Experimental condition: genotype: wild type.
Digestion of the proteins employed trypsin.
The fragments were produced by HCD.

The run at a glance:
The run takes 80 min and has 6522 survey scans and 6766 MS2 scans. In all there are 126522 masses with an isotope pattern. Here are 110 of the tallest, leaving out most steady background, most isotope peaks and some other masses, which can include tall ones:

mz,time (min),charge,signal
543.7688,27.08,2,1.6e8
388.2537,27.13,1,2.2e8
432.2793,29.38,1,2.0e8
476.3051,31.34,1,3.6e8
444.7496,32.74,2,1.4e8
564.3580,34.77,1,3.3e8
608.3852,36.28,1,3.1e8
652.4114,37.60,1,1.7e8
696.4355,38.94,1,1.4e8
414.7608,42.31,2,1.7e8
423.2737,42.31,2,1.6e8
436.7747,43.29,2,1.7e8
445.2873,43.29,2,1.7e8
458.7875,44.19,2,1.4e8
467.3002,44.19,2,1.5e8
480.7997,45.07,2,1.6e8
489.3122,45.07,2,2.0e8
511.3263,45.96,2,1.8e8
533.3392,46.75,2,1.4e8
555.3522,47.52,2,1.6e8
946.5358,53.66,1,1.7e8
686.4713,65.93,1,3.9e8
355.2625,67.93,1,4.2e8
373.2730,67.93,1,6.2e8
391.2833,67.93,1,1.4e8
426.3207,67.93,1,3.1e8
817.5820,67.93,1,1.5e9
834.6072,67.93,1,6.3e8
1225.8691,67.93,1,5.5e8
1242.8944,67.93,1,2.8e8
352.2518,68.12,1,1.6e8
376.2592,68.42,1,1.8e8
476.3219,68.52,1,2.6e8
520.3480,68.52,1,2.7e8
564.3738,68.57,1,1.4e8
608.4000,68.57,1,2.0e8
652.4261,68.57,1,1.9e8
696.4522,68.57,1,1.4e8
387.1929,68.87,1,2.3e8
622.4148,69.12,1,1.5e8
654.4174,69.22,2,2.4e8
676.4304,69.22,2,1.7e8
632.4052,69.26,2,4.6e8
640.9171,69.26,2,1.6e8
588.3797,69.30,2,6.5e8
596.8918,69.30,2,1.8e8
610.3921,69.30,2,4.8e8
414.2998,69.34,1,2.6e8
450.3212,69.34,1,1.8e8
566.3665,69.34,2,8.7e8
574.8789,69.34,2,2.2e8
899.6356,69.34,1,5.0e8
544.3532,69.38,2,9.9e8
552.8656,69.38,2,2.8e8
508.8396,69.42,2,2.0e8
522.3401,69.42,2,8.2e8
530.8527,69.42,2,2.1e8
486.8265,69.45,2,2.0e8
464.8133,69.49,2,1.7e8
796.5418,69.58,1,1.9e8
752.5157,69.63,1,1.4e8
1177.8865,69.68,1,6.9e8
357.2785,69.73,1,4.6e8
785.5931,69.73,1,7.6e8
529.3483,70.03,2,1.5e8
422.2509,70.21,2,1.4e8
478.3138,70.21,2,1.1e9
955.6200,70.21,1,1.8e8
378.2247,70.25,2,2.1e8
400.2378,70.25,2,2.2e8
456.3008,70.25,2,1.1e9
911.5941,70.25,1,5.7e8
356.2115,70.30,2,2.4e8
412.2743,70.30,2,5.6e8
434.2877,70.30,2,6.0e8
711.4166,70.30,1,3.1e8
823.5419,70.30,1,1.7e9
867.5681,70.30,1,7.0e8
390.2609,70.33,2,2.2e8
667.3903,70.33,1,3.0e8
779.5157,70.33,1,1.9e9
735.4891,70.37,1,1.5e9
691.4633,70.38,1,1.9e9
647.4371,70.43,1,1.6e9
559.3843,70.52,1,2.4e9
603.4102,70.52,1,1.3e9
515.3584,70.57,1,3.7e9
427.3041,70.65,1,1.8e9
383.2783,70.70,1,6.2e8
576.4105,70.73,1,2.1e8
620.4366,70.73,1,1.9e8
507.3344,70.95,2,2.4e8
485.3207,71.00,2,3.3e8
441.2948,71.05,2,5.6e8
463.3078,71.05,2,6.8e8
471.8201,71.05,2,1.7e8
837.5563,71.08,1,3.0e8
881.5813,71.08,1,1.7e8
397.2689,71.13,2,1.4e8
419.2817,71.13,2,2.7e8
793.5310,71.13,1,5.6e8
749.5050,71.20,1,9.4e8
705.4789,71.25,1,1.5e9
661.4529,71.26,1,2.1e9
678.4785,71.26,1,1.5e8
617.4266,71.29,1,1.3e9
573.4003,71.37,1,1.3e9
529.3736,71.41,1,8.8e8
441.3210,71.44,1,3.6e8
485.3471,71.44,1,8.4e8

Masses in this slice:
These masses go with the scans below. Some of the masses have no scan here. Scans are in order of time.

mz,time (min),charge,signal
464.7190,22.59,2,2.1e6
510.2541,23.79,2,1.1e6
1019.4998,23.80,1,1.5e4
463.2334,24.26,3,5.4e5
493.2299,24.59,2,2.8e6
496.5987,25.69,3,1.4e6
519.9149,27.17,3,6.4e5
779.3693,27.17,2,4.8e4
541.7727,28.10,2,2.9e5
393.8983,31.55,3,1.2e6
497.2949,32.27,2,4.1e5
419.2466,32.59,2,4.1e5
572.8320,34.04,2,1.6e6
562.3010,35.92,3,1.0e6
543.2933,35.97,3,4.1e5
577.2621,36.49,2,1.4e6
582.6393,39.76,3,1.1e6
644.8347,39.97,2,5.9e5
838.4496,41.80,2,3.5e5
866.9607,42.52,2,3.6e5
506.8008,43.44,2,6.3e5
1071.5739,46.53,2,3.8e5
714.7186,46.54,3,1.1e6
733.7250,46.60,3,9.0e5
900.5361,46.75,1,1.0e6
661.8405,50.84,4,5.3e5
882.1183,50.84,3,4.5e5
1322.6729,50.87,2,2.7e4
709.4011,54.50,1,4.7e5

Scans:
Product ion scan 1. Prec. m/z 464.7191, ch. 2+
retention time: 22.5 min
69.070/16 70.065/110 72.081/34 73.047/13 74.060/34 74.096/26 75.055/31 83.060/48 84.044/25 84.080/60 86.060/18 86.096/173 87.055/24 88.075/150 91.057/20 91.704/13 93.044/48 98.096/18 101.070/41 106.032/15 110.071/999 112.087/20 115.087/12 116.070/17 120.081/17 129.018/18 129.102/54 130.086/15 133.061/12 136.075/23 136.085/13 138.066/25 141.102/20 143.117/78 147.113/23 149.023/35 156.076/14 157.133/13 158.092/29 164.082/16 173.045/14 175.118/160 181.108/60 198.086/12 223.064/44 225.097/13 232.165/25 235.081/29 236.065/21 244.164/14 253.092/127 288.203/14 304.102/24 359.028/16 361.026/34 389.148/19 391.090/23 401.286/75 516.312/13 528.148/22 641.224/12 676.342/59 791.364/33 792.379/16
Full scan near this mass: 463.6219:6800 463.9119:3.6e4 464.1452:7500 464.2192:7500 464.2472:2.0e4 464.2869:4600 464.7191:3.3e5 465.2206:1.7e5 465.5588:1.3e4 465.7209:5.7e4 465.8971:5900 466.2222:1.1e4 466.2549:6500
Call: HDC(+57.02)DLLR (almost certain, 99%)
Fragment matches:
m/z 86.096: imm. L/I
m/z 110.071: imm. H
m/z 112.087: imm. R-NH3
m/z 158.092: y1-NH3
m/z 175.118: y1
m/z 225.097: a2
m/z 235.081: b2-H2O
m/z 253.092: b2
m/z 288.203: y2
m/z 389.148: internal C(+57.02)DL
m/z 391.090: internal DC(+57.02)D
m/z 401.286: y3
m/z 516.312: y4
m/z 528.148: b4
m/z 676.342: y5
m/z 791.364: y6

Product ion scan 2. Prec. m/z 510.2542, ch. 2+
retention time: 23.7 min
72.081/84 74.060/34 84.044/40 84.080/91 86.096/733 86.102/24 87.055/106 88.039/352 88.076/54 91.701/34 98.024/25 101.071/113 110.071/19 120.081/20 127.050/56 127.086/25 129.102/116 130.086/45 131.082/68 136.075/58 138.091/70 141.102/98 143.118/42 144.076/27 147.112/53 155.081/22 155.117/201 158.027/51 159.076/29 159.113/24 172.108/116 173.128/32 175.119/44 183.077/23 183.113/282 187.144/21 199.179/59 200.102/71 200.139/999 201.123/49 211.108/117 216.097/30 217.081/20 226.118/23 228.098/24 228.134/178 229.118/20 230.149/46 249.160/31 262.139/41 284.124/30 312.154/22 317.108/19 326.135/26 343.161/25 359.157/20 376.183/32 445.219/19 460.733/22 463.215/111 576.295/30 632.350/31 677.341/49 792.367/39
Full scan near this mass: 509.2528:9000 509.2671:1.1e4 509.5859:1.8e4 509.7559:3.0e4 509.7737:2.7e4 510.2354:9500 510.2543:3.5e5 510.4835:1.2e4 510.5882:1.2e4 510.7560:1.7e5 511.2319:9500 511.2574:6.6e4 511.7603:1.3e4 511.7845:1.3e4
Call: NLDTLSNDK (almost certain, 99%)
Fragment matches:
m/z 74.060: imm. T
m/z 84.080: imm. K-NH3
m/z 86.096: imm. L/I
m/z 87.055: a1
m/z 88.039: imm. D
m/z 129.102: y1-H2O
m/z 130.086: y1-NH3
m/z 147.112: y1
m/z 173.128: internal LS-CO
m/z 183.113: internal LS-H2O
m/z 200.139: a2
m/z 201.123: internal LS
m/z 211.108: b2-NH3
m/z 217.081: internal DT
m/z 228.134: b2
m/z 229.118: internal LD
m/z 262.139: y2
m/z 317.108: internal SND
m/z 326.135: b3-NH3
m/z 343.161: b3
m/z 359.157: y3-NH3
m/z 376.183: y3
m/z 463.215: y4
m/z 576.295: y5
m/z 677.341: y6
m/z 792.367: y7

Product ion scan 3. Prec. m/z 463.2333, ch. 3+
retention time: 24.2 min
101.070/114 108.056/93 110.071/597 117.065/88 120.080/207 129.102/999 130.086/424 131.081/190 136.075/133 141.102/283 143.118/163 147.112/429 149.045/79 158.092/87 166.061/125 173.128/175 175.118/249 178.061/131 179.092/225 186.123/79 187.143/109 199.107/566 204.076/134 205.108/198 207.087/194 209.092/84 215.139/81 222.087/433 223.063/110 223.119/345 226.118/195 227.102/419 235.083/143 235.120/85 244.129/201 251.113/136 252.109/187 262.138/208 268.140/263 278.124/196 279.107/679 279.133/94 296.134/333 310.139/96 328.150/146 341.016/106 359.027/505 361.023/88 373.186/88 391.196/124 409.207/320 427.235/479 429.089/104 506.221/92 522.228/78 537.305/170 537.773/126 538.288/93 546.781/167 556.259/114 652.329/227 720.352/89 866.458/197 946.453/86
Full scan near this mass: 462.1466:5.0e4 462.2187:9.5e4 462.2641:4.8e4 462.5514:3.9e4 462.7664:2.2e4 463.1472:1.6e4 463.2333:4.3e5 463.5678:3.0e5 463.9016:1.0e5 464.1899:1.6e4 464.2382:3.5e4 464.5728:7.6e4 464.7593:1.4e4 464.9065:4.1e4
Call: (+57.02)-THPETLDKFDK (about even, 60%) / TH(+57.02)PETLDKFDK (less likely, 15%)
Positional isomers that this scan does not fully resolve.
Fragment matches, assuming the first:
m/z 110.071: imm. H
m/z 120.080: imm. F
m/z 129.102: y1-H2O
m/z 130.086: y1-NH3
m/z 131.081: a1
m/z 147.112: y1
m/z 205.108: y3++
m/z 244.129: y2-H2O
m/z 262.138: y2
m/z 268.140: a2
m/z 278.124: b2-H2O
m/z 296.134: b2
m/z 310.139: internal PET-H2O
m/z 328.150: internal PET
m/z 391.196: y3-H2O
m/z 409.207: y3
m/z 506.221: internal DKFD
m/z 522.228: b4
m/z 537.305: y4
m/z 537.773: y9-H2O++
m/z 546.781: y9++
m/z 556.259: internal PETLD
m/z 652.329: y5
m/z 866.458: y7

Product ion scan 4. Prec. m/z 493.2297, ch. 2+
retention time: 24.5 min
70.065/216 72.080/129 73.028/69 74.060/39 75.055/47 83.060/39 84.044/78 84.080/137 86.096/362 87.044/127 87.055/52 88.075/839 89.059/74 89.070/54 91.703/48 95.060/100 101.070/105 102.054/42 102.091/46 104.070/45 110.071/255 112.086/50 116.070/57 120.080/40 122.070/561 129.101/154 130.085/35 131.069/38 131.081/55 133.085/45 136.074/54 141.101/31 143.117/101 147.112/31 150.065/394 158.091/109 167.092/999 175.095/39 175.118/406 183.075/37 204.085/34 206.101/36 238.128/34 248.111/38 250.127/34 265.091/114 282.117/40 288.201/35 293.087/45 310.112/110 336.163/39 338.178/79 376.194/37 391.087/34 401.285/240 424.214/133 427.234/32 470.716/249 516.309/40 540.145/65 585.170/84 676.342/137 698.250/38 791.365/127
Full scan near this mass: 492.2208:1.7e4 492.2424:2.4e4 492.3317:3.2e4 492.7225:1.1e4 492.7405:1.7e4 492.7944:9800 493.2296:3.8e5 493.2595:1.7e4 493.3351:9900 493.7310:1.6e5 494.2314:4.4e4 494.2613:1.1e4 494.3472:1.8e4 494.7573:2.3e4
Relative to scan 1, this peptide measures about 57.02 Da heavier. The peaks in common include scan 1's y1, y2, y3, y4, y5 and y6. Shifted by that mass: scan 1's b2 to 310.112, b4 to 585.170.
Call: (+57.02)-HDC(+57.02)DLLR (more likely than not, 65%) / H(+57.02)DC(+57.02)DLLR (less likely, 25%)
Positional isomers that this scan does not fully resolve.
Fragment matches, assuming the first:
m/z 86.096: imm. L/I
m/z 110.071: imm. H
m/z 112.086: imm. R-NH3
m/z 158.091: y1-NH3
m/z 167.092: a1
m/z 175.118: y1
m/z 282.117: a2
m/z 288.201: y2
m/z 293.087: b4++
m/z 310.112: b2
m/z 391.087: internal DC(+57.02)D
m/z 401.285: y3
m/z 516.309: y4
m/z 585.170: b4
m/z 676.342: y5
m/z 698.250: b5
m/z 791.365: y6

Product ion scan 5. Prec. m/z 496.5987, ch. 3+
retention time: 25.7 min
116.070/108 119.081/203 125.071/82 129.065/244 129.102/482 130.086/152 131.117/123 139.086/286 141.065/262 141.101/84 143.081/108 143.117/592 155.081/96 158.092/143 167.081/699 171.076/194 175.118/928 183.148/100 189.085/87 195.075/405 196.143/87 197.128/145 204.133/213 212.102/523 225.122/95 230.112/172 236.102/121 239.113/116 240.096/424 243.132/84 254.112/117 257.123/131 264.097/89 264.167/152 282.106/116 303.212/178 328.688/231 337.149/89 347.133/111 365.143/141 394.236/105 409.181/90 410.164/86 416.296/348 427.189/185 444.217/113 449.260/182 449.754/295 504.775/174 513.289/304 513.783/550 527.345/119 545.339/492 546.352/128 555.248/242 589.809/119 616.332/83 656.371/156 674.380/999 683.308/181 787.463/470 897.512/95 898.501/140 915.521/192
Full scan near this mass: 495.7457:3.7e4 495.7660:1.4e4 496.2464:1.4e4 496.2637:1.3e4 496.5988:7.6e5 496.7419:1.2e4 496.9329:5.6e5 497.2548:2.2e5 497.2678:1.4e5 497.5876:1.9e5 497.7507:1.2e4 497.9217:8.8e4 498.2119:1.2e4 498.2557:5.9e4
Call: (+57.02)-QASTQQIEELKR (more likely than not, 70%)
Fragment matches:
m/z 158.092: a1
m/z 171.076: internal ST-H2O
m/z 175.118: y1
m/z 189.085: internal ST
m/z 212.102: internal TQ-H2O
m/z 225.122: internal IE-H2O
m/z 230.112: internal TQ
m/z 239.113: b2-H2O
m/z 240.096: b2-NH3
m/z 243.132: internal IE
m/z 257.123: b2
m/z 264.167: y4-H2O++
m/z 303.212: y2
m/z 328.688: y5-H2O++
m/z 394.236: y6++
m/z 416.296: y3
m/z 427.189: b4-H2O
m/z 449.260: y7-H2O++
m/z 449.754: y7-NH3++
m/z 513.289: y8-H2O++
m/z 513.783: y8-NH3++
m/z 545.339: y4
m/z 555.248: b5-H2O
m/z 616.332: y10++
m/z 656.371: y5-H2O
m/z 674.380: y5
m/z 683.308: b6-H2O
m/z 787.463: y6
m/z 897.512: y7-H2O
m/z 898.501: y7-NH3
m/z 915.521: y7

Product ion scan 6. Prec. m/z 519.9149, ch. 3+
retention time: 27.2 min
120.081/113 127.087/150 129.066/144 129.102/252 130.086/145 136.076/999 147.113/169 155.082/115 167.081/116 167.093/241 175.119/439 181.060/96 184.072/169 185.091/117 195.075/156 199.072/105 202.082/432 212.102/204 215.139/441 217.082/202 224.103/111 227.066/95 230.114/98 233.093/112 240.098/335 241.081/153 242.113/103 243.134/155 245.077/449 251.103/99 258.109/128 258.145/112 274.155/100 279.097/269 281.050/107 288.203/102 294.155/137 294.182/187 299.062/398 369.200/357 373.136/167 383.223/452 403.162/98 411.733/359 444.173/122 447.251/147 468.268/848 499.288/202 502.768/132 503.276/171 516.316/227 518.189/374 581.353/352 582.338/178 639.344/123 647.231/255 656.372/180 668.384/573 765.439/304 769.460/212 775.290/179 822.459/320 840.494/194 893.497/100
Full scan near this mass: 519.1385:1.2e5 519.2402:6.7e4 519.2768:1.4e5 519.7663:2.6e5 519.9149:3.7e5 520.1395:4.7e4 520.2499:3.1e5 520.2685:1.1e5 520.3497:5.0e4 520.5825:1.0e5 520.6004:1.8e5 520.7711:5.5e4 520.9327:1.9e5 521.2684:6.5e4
Call: QEYDEAGPSIVH(+57.02)R (highly likely, 90%)
Fragment matches:
m/z 127.087: internal GP-CO
m/z 129.066: internal AG
m/z 136.076: imm. Y
m/z 155.082: internal GP
m/z 167.081: internal PS-H2O
m/z 175.119: y1
m/z 185.091: internal PS
m/z 217.082: internal DE-CO
m/z 224.103: internal GPS-H2O
m/z 227.066: internal DE-H2O
m/z 230.114: a2
m/z 240.098: b2-H2O
m/z 241.081: b2-NH3
m/z 242.113: internal GPS
m/z 245.077: internal DE
m/z 251.103: internal YD-CO
m/z 258.109: b2
m/z 279.097: internal YD
m/z 294.155: internal VH(+57.02)
m/z 369.200: y2
m/z 373.136: internal DEAG
m/z 383.223: y6++
m/z 403.162: b3-H2O
m/z 411.733: y7++
m/z 447.251: y8++
m/z 468.268: y3
m/z 502.768: y9-H2O++
m/z 518.189: b4-H2O
m/z 581.353: y4
m/z 647.231: b5-H2O
m/z 668.384: y5
m/z 765.439: y6
m/z 775.290: b7-H2O
m/z 822.459: y7
m/z 893.497: y8

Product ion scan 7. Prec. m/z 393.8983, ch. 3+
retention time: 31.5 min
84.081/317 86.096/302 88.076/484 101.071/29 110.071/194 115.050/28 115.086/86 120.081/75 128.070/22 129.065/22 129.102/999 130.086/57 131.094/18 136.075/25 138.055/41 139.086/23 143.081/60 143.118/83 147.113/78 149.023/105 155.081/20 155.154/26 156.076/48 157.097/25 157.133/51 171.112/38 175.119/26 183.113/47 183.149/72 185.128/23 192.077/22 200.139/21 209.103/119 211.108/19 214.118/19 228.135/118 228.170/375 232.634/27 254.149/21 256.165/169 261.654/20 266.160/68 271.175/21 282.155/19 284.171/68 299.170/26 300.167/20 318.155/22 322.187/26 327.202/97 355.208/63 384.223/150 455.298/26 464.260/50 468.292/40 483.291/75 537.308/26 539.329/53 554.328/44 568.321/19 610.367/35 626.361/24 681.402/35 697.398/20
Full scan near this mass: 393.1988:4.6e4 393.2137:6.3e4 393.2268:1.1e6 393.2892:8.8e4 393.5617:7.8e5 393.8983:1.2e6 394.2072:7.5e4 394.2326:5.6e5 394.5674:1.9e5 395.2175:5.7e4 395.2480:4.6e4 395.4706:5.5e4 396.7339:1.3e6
Call: (+57.02)-VVAGVATALGHK (highly likely, 90%)
Fragment matches:
m/z 84.081: imm. K-NH3
m/z 86.096: imm. L/I
m/z 101.071: internal AG-CO
m/z 110.071: imm. H
m/z 129.065: internal AG
m/z 129.102: a1
m/z 130.086: y1-NH3
m/z 143.118: internal VA-CO
m/z 147.113: y1
m/z 157.097: b1
m/z 157.133: internal AL-CO
m/z 171.112: internal VA
m/z 185.128: internal AL
m/z 228.135: internal VAG
m/z 228.170: a2
m/z 256.165: b2
m/z 266.160: y2-H2O
m/z 284.171: y2
m/z 299.170: internal AGVA
m/z 327.202: b3
m/z 384.223: b4
m/z 455.298: a5
m/z 483.291: b5
m/z 554.328: b6
m/z 626.361: y6
m/z 697.398: y7

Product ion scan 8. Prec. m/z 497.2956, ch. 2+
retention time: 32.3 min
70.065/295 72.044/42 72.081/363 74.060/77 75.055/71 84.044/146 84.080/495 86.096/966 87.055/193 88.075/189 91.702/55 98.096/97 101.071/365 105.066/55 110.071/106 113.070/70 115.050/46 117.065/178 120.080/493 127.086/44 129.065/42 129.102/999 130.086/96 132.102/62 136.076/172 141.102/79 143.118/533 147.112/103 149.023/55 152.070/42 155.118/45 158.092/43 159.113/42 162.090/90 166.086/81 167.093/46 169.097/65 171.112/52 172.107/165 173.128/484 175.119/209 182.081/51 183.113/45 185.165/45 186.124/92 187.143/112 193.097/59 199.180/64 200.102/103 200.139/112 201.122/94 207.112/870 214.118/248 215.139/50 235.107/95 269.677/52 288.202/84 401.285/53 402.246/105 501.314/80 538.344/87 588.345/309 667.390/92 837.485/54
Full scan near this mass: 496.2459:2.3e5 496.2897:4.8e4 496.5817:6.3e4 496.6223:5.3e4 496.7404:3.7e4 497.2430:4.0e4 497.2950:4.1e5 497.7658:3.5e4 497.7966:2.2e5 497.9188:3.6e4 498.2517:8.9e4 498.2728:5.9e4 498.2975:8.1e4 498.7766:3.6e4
Call: (+57.02)-VGIEHLLR (more likely than not, 65%)
Fragment matches:
m/z 72.081: imm. V
m/z 84.044: imm. E-H2O
m/z 86.096: imm. L/I
m/z 110.071: imm. H
m/z 129.102: a1
m/z 158.092: y1-NH3
m/z 175.119: y1
m/z 186.124: a2
m/z 214.118: b2
m/z 269.677: y4++
m/z 288.202: y2
m/z 401.285: y3
m/z 538.344: y4
m/z 667.390: y5
m/z 837.485: y7

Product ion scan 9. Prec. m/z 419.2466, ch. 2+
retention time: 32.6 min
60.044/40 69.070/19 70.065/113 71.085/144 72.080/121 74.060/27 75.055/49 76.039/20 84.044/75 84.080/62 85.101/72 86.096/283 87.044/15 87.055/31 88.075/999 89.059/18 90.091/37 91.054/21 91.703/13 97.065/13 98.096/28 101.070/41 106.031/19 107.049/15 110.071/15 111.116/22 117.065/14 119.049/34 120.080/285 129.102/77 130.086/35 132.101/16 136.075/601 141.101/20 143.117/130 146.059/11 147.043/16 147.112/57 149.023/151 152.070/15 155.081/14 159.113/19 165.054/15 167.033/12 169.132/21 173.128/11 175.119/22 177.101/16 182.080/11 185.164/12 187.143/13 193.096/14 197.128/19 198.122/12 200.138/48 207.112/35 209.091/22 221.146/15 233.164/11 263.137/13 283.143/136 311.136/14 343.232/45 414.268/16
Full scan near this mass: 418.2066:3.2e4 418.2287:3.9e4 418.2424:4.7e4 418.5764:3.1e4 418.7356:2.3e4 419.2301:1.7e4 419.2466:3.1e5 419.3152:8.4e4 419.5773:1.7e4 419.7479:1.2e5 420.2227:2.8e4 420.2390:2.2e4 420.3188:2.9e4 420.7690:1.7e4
Call: YFIAPVK (less likely, 35%)
Fragment matches:
m/z 70.065: imm. P
m/z 72.080: imm. V
m/z 84.080: imm. K-NH3
m/z 86.096: imm. L/I
m/z 120.080: imm. F
m/z 129.102: y1-H2O
m/z 130.086: y1-NH3
m/z 136.075: imm. Y
m/z 147.112: y1
m/z 283.143: a2
m/z 311.136: b2
m/z 343.232: y3
m/z 414.268: y4

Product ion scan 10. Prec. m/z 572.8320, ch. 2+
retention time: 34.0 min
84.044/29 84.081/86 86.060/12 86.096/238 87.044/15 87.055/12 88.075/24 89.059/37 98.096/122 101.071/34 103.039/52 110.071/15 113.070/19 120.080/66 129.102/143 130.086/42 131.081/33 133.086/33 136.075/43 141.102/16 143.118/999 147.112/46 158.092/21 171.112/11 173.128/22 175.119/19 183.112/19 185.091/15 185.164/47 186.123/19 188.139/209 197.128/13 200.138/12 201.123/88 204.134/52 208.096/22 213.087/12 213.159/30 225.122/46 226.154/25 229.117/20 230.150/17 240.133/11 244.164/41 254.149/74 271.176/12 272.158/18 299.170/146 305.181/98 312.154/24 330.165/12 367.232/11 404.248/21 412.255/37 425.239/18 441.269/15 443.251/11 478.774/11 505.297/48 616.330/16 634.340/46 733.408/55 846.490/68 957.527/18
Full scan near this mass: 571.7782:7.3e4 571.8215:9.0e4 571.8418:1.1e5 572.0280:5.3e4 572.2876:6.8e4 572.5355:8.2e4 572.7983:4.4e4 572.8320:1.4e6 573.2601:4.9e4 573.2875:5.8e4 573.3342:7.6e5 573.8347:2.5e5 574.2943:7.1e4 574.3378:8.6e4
Call: (+57.02)-IQLVETVTGK (highly likely, 90%)
Fragment matches:
m/z 84.044: imm. E-H2O
m/z 84.081: imm. K-NH3
m/z 86.096: imm. L/I
m/z 101.071: imm. Q
m/z 129.102: y1-H2O
m/z 130.086: y1-NH3
m/z 143.118: a1
m/z 147.112: y1
m/z 171.112: b1
m/z 173.128: internal TV-CO
m/z 183.112: internal TV-H2O
m/z 185.164: internal LV-CO
m/z 186.123: y2-H2O
m/z 201.123: internal TV
m/z 204.134: y2
m/z 213.159: internal LV
m/z 229.117: internal VE
m/z 271.176: a2
m/z 299.170: b2
m/z 305.181: y3
m/z 312.154: internal VET-H2O
m/z 330.165: internal VET
m/z 404.248: y4
m/z 412.255: b3
m/z 443.251: internal LVET
m/z 478.774: y9-H2O++
m/z 505.297: y5
m/z 616.330: y6-H2O
m/z 634.340: y6
m/z 733.408: y7
m/z 846.490: y8
m/z 957.527: y9-NH3

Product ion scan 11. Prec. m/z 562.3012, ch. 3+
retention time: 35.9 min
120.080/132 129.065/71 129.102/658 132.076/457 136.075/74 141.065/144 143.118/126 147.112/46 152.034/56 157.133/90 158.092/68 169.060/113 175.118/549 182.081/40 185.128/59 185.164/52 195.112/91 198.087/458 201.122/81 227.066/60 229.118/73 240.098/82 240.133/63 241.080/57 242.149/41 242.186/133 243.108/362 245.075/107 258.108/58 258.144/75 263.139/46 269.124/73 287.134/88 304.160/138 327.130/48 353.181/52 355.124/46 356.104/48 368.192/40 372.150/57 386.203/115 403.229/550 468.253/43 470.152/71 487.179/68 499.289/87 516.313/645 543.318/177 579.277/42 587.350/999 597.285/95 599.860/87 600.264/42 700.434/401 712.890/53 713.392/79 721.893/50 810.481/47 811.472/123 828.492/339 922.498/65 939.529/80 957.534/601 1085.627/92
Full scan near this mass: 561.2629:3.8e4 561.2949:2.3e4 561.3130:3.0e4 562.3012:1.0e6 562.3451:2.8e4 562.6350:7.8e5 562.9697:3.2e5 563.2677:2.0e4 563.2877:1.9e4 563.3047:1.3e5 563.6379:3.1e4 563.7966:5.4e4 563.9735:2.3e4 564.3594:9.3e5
Call: (+57.02)-GQEDLKEQLAIVER (more likely than not, 75%)
Fragment matches:
m/z 157.133: internal LA-CO
m/z 158.092: y1-NH3
m/z 175.118: y1
m/z 185.128: internal LA
m/z 201.122: internal DL-CO
m/z 227.066: internal ED-H2O
m/z 229.118: internal DL
m/z 240.098: internal QE-H2O
m/z 240.133: internal KE-H2O
m/z 242.149: internal QL
m/z 242.186: internal LK
m/z 243.108: b2
m/z 245.075: internal ED
m/z 258.108: internal QE
m/z 258.144: internal KE
m/z 287.134: y2-NH3
m/z 304.160: y2
m/z 355.124: b3-NH3
m/z 372.150: b3
m/z 386.203: y3-NH3
m/z 403.229: y3
m/z 470.152: b4-NH3
m/z 487.179: b4
m/z 499.289: y4-NH3
m/z 516.313: y4
m/z 543.318: y9++
m/z 587.350: y5
m/z 599.860: y10++
m/z 600.264: b5
m/z 700.434: y6
m/z 712.890: y12-H2O++
m/z 713.392: y12-H2O++ M+1
m/z 721.893: y12++
m/z 810.481: y7-H2O
m/z 811.472: y7-NH3
m/z 828.492: y7
m/z 939.529: y8-H2O
m/z 957.534: y8
m/z 1085.627: y9

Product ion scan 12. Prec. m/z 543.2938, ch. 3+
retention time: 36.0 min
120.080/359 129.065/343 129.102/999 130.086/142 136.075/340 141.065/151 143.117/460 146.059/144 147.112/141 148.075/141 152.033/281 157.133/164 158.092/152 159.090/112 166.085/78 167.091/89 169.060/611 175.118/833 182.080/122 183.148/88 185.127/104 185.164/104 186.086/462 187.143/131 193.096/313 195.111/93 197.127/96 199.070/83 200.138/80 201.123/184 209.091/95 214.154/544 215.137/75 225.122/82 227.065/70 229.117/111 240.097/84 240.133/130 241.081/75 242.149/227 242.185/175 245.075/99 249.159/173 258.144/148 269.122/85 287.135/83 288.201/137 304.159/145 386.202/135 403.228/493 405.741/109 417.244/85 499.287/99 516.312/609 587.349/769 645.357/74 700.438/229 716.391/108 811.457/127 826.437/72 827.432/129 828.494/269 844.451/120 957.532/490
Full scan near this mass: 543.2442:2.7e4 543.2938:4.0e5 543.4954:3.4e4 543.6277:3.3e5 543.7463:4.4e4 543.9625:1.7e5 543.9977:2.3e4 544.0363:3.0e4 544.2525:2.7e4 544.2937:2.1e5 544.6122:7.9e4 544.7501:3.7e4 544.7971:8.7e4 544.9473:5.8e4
Call: GQEDLKEQLAIVER (almost certain, 99%)
Fragment matches:
m/z 157.133: internal LA-CO
m/z 158.092: a2
m/z 169.060: b2-NH3
m/z 175.118: y1
m/z 185.127: internal LA
m/z 186.086: b2
m/z 201.123: internal DL-CO
m/z 214.154: internal QL-CO
m/z 227.065: internal ED-H2O
m/z 229.117: internal DL
m/z 240.133: internal KE-H2O
m/z 242.149: internal QL
m/z 242.185: internal LK
m/z 245.075: internal ED
m/z 258.144: internal KE
m/z 287.135: a3
m/z 304.159: y2
m/z 386.202: y3-NH3
m/z 403.228: y3
m/z 405.741: y7-H2O++
m/z 499.287: y4-NH3
m/z 516.312: y4
m/z 587.349: y5
m/z 700.438: y6
m/z 811.457: y7-NH3
m/z 828.494: y7
m/z 957.532: y8

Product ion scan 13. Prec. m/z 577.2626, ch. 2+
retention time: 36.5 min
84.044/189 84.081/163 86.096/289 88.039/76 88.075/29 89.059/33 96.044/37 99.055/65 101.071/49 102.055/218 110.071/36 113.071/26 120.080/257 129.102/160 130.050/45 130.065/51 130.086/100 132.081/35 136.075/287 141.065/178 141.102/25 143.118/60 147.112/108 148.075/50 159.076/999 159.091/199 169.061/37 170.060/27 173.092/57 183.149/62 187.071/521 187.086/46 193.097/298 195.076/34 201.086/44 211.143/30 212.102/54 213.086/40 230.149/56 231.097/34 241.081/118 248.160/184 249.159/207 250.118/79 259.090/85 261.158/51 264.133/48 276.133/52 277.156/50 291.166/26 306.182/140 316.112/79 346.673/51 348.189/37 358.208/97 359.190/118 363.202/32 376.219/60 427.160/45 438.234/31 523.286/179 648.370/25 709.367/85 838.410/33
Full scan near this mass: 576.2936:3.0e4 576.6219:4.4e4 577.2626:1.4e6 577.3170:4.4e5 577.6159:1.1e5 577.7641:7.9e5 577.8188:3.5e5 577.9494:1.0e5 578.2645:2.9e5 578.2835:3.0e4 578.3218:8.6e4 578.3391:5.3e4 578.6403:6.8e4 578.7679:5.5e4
Call: DAEEWFQTK (almost certain, 99%)
Fragment matches:
m/z 84.044: imm. E-H2O
m/z 84.081: imm. K-NH3
m/z 88.039: a1
m/z 101.071: imm. Q
m/z 102.055: imm. E
m/z 120.080: imm. F
m/z 129.102: y1-H2O
m/z 130.086: y1-NH3
m/z 147.112: y1
m/z 159.076: a2
m/z 159.091: imm. W
m/z 169.061: b2-H2O
m/z 173.092: internal AE-CO
m/z 187.071: b2
m/z 201.086: internal AE
m/z 230.149: y2-H2O
m/z 231.097: internal EE-CO
m/z 241.081: internal EE-H2O
m/z 248.160: y2
m/z 259.090: internal EE
m/z 276.133: internal FQ
m/z 316.112: b3
m/z 346.673: y5-NH3++
m/z 358.208: y3-H2O
m/z 359.190: y3-NH3
m/z 376.219: y3
m/z 523.286: y4
m/z 709.367: y5
m/z 838.410: y6

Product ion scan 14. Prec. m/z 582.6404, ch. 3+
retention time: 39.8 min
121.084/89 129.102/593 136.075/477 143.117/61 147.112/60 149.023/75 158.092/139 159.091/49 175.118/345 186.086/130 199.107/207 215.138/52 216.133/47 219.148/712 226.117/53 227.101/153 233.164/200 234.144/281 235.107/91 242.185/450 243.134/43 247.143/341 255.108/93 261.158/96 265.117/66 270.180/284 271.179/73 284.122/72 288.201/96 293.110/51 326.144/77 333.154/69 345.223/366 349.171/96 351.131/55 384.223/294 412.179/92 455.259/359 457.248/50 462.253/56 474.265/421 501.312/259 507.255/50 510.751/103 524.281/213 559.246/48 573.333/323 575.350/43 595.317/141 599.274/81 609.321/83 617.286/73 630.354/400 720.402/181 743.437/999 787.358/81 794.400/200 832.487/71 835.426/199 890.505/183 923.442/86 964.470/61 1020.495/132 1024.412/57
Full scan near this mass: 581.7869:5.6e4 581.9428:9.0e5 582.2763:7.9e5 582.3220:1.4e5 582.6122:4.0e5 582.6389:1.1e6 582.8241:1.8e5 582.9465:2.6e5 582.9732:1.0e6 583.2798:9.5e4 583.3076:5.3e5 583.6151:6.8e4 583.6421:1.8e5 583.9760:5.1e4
Call: (+57.02)-VLNASAIPEGQFIDSK (more likely than not, 75%)
Fragment matches:
m/z 129.102: a1
m/z 147.112: y1
m/z 216.133: y2-H2O
m/z 234.144: y2
m/z 242.185: a2
m/z 270.180: b2
m/z 284.122: internal PEG
m/z 333.154: internal GQF
m/z 349.171: y3
m/z 384.223: b3
m/z 412.179: internal PEGQ
m/z 455.259: b4
m/z 462.253: y4
m/z 510.751: y9++
m/z 524.281: b5-H2O
m/z 559.246: internal PEGQF
m/z 595.317: b6-H2O
m/z 609.321: y5
m/z 794.400: y7
m/z 923.442: y8
m/z 1020.495: y9

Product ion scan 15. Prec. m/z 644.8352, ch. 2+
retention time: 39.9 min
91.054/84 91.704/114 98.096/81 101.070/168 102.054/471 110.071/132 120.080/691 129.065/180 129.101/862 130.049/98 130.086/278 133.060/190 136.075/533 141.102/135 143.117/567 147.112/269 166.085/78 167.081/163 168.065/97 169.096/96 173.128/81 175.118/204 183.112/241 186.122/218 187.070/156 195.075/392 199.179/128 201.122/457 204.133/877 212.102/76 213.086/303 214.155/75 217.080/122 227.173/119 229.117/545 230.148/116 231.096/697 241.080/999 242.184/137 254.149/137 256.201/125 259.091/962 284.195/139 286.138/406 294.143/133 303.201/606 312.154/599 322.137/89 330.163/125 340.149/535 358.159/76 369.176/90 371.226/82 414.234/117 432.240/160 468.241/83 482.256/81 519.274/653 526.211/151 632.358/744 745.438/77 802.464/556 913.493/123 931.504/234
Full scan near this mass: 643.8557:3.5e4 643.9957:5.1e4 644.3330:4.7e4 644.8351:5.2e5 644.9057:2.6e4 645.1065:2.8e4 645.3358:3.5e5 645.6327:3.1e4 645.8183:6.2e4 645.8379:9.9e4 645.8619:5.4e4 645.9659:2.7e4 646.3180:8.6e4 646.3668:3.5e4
Call: EEVEGILSEVGK (almost certain, 99%)
Fragment matches:
m/z 102.054: a1
m/z 129.101: y1-H2O
m/z 130.086: y1-NH3
m/z 147.112: y1
m/z 173.128: internal LS-CO
m/z 183.112: internal LS-H2O
m/z 186.122: y2-H2O
m/z 187.070: internal EG
m/z 199.179: internal IL-CO
m/z 201.122: internal LS
m/z 204.133: y2
m/z 217.080: internal SE
m/z 227.173: internal IL
m/z 229.117: internal EV
m/z 231.096: a2
m/z 241.080: b2-H2O
m/z 259.091: b2
m/z 284.195: internal GIL
m/z 286.138: internal VEG
m/z 303.201: y3
m/z 330.163: a3
m/z 340.149: b3-H2O
m/z 358.159: b3
m/z 371.226: internal GILS
m/z 414.234: y4-H2O
m/z 432.240: y4
m/z 519.274: y5
m/z 526.211: b5-H2O
m/z 632.358: y6
m/z 745.438: y7
m/z 802.464: y8
m/z 913.493: y9-H2O
m/z 931.504: y9

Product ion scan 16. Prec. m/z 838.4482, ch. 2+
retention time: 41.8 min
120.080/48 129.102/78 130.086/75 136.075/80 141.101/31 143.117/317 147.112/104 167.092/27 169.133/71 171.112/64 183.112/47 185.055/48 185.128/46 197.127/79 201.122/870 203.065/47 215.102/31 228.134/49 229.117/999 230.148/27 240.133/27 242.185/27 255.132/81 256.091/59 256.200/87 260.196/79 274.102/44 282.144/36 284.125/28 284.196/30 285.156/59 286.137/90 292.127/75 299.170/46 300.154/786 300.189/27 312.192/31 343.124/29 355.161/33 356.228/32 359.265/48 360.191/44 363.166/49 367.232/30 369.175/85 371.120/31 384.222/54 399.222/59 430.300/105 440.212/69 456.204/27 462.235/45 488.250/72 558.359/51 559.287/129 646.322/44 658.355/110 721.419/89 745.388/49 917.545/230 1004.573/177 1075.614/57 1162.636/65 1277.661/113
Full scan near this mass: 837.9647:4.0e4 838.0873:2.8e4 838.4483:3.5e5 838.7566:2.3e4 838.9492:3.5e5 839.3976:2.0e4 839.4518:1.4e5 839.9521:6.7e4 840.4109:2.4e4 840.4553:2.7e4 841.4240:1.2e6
Call: DLAVDSASPVYQAVIK (almost certain, 99%)
Fragment matches:
m/z 129.102: y1-H2O
m/z 130.086: y1-NH3
m/z 136.075: imm. Y
m/z 143.117: internal AV-CO
m/z 147.112: y1
m/z 169.133: internal PV-CO
m/z 171.112: internal AV
m/z 185.055: internal DS-H2O
m/z 185.128: internal LA
m/z 197.127: internal PV
m/z 201.122: a2
m/z 203.065: internal DS
m/z 215.102: internal VD
m/z 229.117: b2
m/z 242.185: y2-H2O
m/z 256.091: internal DSA-H2O
m/z 260.196: y2
m/z 274.102: internal DSA
m/z 282.144: b3-H2O
m/z 284.196: internal LAV
m/z 286.137: internal AVD
m/z 292.127: internal YQ
m/z 299.170: internal QAV
m/z 300.154: b3
m/z 359.265: y3
m/z 360.191: internal PVY
m/z 363.166: internal YQA
m/z 399.222: b4
m/z 430.300: y4
m/z 462.235: internal VYQA
m/z 488.250: internal PVYQ
m/z 558.359: y5
m/z 559.287: internal PVYQA
m/z 658.355: internal PVYQAV
m/z 721.419: y6
m/z 917.545: y8
m/z 1004.573: y9
m/z 1075.614: y10
m/z 1162.636: y11
m/z 1277.661: y12

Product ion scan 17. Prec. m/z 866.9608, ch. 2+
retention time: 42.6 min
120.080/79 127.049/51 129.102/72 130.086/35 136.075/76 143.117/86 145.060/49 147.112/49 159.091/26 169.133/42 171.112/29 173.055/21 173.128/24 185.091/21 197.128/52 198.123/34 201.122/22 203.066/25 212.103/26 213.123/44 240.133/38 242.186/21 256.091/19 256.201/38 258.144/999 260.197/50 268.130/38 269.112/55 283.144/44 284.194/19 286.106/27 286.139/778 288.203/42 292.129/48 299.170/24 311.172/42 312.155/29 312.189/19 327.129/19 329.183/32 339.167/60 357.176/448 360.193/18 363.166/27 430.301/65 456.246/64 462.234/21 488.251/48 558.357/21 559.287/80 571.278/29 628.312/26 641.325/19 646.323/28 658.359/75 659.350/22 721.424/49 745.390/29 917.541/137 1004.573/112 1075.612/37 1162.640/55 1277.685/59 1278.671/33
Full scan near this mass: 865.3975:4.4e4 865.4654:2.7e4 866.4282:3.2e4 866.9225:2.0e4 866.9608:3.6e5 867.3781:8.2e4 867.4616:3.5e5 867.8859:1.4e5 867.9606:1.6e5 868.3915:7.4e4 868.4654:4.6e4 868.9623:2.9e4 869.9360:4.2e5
Compared with scan 16, this peptide measures about 57.03 Da heavier. Shared peaks include that scan's y4, y5, y6, y8, y9, y10, y11 and y12. Moved by the same mass: scan 16's b2 to 286.139, b3 to 357.176, b4 to 456.246.
Call: (+57.02)-DLAVDSASPVYQAVIK (highly likely, 85%)
Fragment matches:
m/z 129.102: y1-H2O
m/z 130.086: y1-NH3
m/z 136.075: imm. Y
m/z 143.117: internal AV-CO
m/z 145.060: a1
m/z 147.112: y1
m/z 169.133: internal PV-CO
m/z 171.112: internal AV
m/z 173.055: b1
m/z 185.091: internal SP
m/z 197.128: internal PV
m/z 203.066: internal DS
m/z 242.186: y2-H2O
m/z 258.144: a2
m/z 260.197: y2
m/z 268.130: b2-H2O
m/z 284.194: internal LAV
m/z 286.139: b2
m/z 292.129: internal YQ
m/z 299.170: internal QAV
m/z 329.183: a3
m/z 339.167: b3-H2O
m/z 357.176: b3
m/z 360.193: internal PVY
m/z 363.166: internal YQA
m/z 430.301: y4
m/z 456.246: b4
m/z 462.234: internal VYQA
m/z 488.251: internal PVYQ
m/z 558.357: y5
m/z 559.287: internal PVYQA
m/z 571.278: b5
m/z 658.359: internal PVYQAV
m/z 721.424: y6
m/z 917.541: y8
m/z 1004.573: y9
m/z 1075.612: y10
m/z 1162.640: y11
m/z 1277.685: y12

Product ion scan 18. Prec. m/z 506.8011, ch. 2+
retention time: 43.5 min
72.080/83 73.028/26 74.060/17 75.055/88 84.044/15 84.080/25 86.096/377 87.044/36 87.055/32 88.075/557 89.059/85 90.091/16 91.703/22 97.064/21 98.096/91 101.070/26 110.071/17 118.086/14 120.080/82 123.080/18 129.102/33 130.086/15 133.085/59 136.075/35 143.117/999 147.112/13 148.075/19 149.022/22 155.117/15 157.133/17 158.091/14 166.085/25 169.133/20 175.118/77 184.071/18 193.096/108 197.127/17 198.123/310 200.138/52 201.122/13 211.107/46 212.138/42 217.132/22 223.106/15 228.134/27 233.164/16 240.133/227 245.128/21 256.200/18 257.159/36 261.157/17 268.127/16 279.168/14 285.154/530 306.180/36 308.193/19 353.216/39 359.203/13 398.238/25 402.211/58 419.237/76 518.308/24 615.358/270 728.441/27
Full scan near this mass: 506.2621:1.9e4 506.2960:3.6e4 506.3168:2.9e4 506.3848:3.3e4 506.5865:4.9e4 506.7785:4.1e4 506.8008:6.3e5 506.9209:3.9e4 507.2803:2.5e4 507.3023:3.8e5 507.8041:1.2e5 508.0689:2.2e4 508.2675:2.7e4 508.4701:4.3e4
Call: (+57.02)-LNIPVPFR (more likely than not, 65%)
Fragment matches:
m/z 72.080: imm. V
m/z 86.096: imm. L/I
m/z 87.055: imm. N
m/z 120.080: imm. F
m/z 143.117: a1
m/z 158.091: y1-NH3
m/z 169.133: internal PV-CO
m/z 175.118: y1
m/z 197.127: internal PV
m/z 200.138: internal NI-CO
m/z 217.132: internal PF-CO
m/z 228.134: internal NI
m/z 245.128: internal PF
m/z 257.159: a2
m/z 268.127: b2-NH3
m/z 285.154: b2
m/z 398.238: b3
m/z 402.211: y3-NH3
m/z 419.237: y3
m/z 518.308: y4
m/z 615.358: y5
m/z 728.441: y6

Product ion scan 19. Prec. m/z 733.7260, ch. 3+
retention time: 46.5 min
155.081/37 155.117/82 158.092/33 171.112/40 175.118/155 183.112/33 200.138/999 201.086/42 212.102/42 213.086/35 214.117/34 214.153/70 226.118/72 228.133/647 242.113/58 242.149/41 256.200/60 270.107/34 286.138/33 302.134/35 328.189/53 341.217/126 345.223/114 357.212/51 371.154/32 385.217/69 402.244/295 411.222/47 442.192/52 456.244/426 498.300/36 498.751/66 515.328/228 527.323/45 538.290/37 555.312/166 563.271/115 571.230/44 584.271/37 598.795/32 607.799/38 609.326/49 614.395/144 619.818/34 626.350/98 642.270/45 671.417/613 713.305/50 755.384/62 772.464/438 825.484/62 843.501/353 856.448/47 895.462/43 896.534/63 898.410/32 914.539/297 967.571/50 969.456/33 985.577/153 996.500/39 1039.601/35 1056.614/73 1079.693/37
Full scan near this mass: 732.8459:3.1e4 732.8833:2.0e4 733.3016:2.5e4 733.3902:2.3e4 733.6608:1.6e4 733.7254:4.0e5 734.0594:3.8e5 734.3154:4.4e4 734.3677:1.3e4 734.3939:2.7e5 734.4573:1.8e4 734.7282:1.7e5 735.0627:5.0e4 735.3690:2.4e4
Call: (+57.02)-AVLDVAETGTEAAAATGVIGGIR (more likely than not, 70%)
Fragment matches:
m/z 158.092: y1-NH3
m/z 171.112: internal VA
m/z 175.118: y1
m/z 200.138: a2
m/z 201.086: internal AE
m/z 214.117: internal AAA
m/z 228.133: b2
m/z 286.138: internal DVA
m/z 302.134: internal AET
m/z 341.217: b3
m/z 345.223: y3
m/z 385.217: y4-NH3
m/z 402.244: y4
m/z 456.244: b4
m/z 498.300: y5-NH3
m/z 515.328: y5
m/z 555.312: b5
m/z 614.395: y6
m/z 626.350: b6
m/z 671.417: y7
m/z 755.384: b7
m/z 772.464: y8
m/z 825.484: y9-H2O
m/z 843.501: y9
m/z 896.534: y10-H2O
m/z 914.539: y10
m/z 967.571: y11-H2O
m/z 985.577: y11
m/z 996.500: b10-H2O
m/z 1056.614: y12

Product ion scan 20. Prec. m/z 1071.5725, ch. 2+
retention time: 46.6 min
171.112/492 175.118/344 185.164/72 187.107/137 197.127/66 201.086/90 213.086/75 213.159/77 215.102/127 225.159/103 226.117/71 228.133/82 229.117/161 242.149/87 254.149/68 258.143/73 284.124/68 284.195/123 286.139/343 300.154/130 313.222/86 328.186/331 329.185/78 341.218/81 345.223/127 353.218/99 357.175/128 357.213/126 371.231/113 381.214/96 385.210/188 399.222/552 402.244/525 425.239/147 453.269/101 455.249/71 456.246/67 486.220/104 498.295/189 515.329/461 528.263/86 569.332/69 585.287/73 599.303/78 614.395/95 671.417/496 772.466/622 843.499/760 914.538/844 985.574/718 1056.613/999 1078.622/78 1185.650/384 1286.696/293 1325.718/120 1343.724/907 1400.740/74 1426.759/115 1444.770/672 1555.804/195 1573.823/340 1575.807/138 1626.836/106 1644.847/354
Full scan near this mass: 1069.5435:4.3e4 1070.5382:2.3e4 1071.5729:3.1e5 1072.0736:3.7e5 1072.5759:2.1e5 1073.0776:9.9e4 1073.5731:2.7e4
Call: AVLDVAETGTEAAAATGVIGGIR (almost certain, 99%)
Fragment matches:
m/z 171.112: b2
m/z 175.118: y1
m/z 185.164: internal VL-CO
m/z 187.107: internal DV-CO
m/z 201.086: internal AE
m/z 213.159: internal VL
m/z 215.102: internal DV
m/z 228.133: internal IGG
m/z 229.117: internal LD
m/z 258.143: internal TGV
m/z 284.195: b3
m/z 286.139: internal DVA
m/z 300.154: internal VAE
m/z 328.186: internal VLD
m/z 341.218: internal IGGI
m/z 345.223: y3
m/z 381.214: b4-H2O
m/z 399.222: b4
m/z 402.244: y4
m/z 498.295: b5
m/z 515.329: y5
m/z 569.332: b6
m/z 614.395: y6
m/z 671.417: y7
m/z 772.466: y8
m/z 843.499: y9
m/z 914.538: y10
m/z 985.574: y11
m/z 1056.613: y12
m/z 1185.650: y13
m/z 1286.696: y14
m/z 1325.718: y15-H2O
m/z 1343.724: y15
m/z 1426.759: y16-H2O
m/z 1444.770: y16
m/z 1555.804: y17-H2O
m/z 1573.823: y17
m/z 1626.836: y18-H2O
m/z 1644.847: y18

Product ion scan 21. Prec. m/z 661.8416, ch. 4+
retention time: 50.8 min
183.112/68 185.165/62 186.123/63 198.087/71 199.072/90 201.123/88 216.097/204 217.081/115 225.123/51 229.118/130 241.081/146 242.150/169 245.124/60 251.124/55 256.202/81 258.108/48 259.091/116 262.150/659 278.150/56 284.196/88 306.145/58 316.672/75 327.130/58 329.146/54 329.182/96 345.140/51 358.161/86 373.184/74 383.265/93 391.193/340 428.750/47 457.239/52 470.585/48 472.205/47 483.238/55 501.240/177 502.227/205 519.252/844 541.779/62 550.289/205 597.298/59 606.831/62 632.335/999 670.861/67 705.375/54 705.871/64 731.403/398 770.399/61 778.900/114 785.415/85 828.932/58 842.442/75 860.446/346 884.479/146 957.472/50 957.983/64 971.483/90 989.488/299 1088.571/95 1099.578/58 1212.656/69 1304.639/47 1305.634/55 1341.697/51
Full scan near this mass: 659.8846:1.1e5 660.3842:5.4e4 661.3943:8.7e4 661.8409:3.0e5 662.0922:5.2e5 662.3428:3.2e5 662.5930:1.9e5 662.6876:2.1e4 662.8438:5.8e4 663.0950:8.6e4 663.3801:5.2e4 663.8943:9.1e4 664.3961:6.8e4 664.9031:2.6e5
Call: (+57.02)-KKLENDVSQLQSEVEEVIQESR (more likely than not, 65%)
Fragment matches:
m/z 186.123: b1
m/z 198.087: internal SQ-H2O
m/z 199.072: internal SE-H2O
m/z 201.123: internal EV-CO
m/z 216.097: internal SQ
m/z 217.081: internal SE
m/z 229.118: internal EV
m/z 241.081: internal EE-H2O
m/z 242.150: internal QL
m/z 245.124: y2-NH3
m/z 251.124: y4-H2O++
m/z 258.108: internal QE
m/z 259.091: internal EE
m/z 262.150: y2
m/z 316.672: y5++
m/z 327.130: internal QSE-H2O
m/z 329.146: internal NDV
m/z 329.182: internal SQL
m/z 345.140: internal QSE
m/z 358.161: internal EVE
m/z 373.184: y3-H2O
m/z 391.193: y3
m/z 457.239: internal SQLQ
m/z 472.205: internal LEND
m/z 501.240: y4-H2O
m/z 502.227: y4-NH3
m/z 519.252: y4
m/z 541.779: b9-NH3++
m/z 550.289: b9++
m/z 606.831: b10++
m/z 632.335: y5
m/z 670.861: b11++
m/z 705.375: b12-H2O++
m/z 705.871: b12-H2O++ M+1
m/z 731.403: y6
m/z 778.900: b13++
m/z 785.415: b6
m/z 842.442: y7-H2O
m/z 860.446: y7
m/z 884.479: b7
m/z 957.472: b16++
m/z 971.483: y8-H2O
m/z 989.488: y8
m/z 1099.578: b9
m/z 1212.656: b10
m/z 1304.639: y11
m/z 1305.634: y11 M+1

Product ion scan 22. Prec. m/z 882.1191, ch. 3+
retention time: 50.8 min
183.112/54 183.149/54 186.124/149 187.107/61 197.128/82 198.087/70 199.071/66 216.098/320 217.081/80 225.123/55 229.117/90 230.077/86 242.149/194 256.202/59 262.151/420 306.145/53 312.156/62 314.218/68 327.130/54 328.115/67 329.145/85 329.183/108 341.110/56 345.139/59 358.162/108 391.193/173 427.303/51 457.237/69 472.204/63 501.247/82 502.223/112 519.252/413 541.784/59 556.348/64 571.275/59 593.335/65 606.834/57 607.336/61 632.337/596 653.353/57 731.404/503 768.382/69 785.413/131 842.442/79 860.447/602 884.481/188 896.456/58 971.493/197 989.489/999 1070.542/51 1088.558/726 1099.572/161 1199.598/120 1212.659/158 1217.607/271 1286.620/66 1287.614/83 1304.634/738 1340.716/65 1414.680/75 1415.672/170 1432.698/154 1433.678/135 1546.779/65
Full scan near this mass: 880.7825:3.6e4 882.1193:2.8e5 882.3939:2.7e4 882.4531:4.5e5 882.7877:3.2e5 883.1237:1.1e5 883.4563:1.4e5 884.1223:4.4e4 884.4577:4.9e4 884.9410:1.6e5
Call: (+57.02)-KKLENDVSQLQSEVEEVIQESR (highly likely, 90%)
Fragment matches:
m/z 186.124: b1
m/z 187.107: internal VS
m/z 198.087: internal SQ-H2O
m/z 199.071: internal SE-H2O
m/z 216.098: internal SQ
m/z 217.081: internal SE
m/z 229.117: internal EV
m/z 230.077: internal ND
m/z 242.149: internal QL
m/z 262.151: y2
m/z 314.218: b2
m/z 327.130: internal QSE-H2O
m/z 329.145: internal NDV
m/z 329.183: internal SQL
m/z 345.139: internal QSE
m/z 358.162: internal EVE
m/z 391.193: y3
m/z 427.303: b3
m/z 457.237: internal SQLQ
m/z 472.204: internal LEND
m/z 502.223: y4-NH3
m/z 519.252: y4
m/z 556.348: b4
m/z 606.834: b10++
m/z 607.336: b10++ M+1
m/z 632.337: y5
m/z 731.404: y6
m/z 768.382: b6-NH3
m/z 785.413: b6
m/z 842.442: y7-H2O
m/z 860.447: y7
m/z 884.481: b7
m/z 989.489: y8
m/z 1070.542: y9-H2O
m/z 1088.558: y9
m/z 1099.572: b9
m/z 1199.598: y10-H2O
m/z 1212.659: b10
m/z 1217.607: y10
m/z 1286.620: y11-H2O
m/z 1287.614: y11-NH3
m/z 1304.634: y11
m/z 1340.716: b11
m/z 1414.680: y12-H2O
m/z 1415.672: y12-NH3
m/z 1432.698: y12

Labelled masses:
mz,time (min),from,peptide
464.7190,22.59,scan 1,HDC(+57.02)DLLR
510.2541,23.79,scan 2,NLDTLSNDK
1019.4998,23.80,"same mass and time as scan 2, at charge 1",NLDTLSNDK
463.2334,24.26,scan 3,(+57.02)-THPETLDKFDK (uncertain)
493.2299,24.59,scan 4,(+57.02)-HDC(+57.02)DLLR (site uncertain)
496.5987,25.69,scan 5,(+57.02)-QASTQQIEELKR (uncertain)
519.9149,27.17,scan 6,QEYDEAGPSIVH(+57.02)R
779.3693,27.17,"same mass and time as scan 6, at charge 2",QEYDEAGPSIVH(+57.02)R
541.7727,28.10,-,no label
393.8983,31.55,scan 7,(+57.02)-VVAGVATALGHK
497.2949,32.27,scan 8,(+57.02)-VGIEHLLR (uncertain)
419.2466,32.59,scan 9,YFIAPVK (only a guess)
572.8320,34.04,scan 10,(+57.02)-IQLVETVTGK
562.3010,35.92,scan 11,(+57.02)-GQEDLKEQLAIVER (uncertain)
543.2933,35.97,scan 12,GQEDLKEQLAIVER
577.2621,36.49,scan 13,DAEEWFQTK
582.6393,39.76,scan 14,(+57.02)-VLNASAIPEGQFIDSK (uncertain)
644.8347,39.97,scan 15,EEVEGILSEVGK
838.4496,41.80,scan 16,DLAVDSASPVYQAVIK
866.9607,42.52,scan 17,(+57.02)-DLAVDSASPVYQAVIK
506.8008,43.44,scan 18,(+57.02)-LNIPVPFR (uncertain)
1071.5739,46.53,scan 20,AVLDVAETGTEAAAATGVIGGIR
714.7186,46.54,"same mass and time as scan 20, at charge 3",AVLDVAETGTEAAAATGVIGGIR
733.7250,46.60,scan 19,(+57.02)-AVLDVAETGTEAAAATGVIGGIR (uncertain)
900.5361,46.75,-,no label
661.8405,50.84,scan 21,(+57.02)-KKLENDVSQLQSEVEEVIQESR (uncertain)
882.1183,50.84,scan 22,(+57.02)-KKLENDVSQLQSEVEEVIQESR
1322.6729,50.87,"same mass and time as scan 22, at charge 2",(+57.02)-KKLENDVSQLQSEVEEVIQESR
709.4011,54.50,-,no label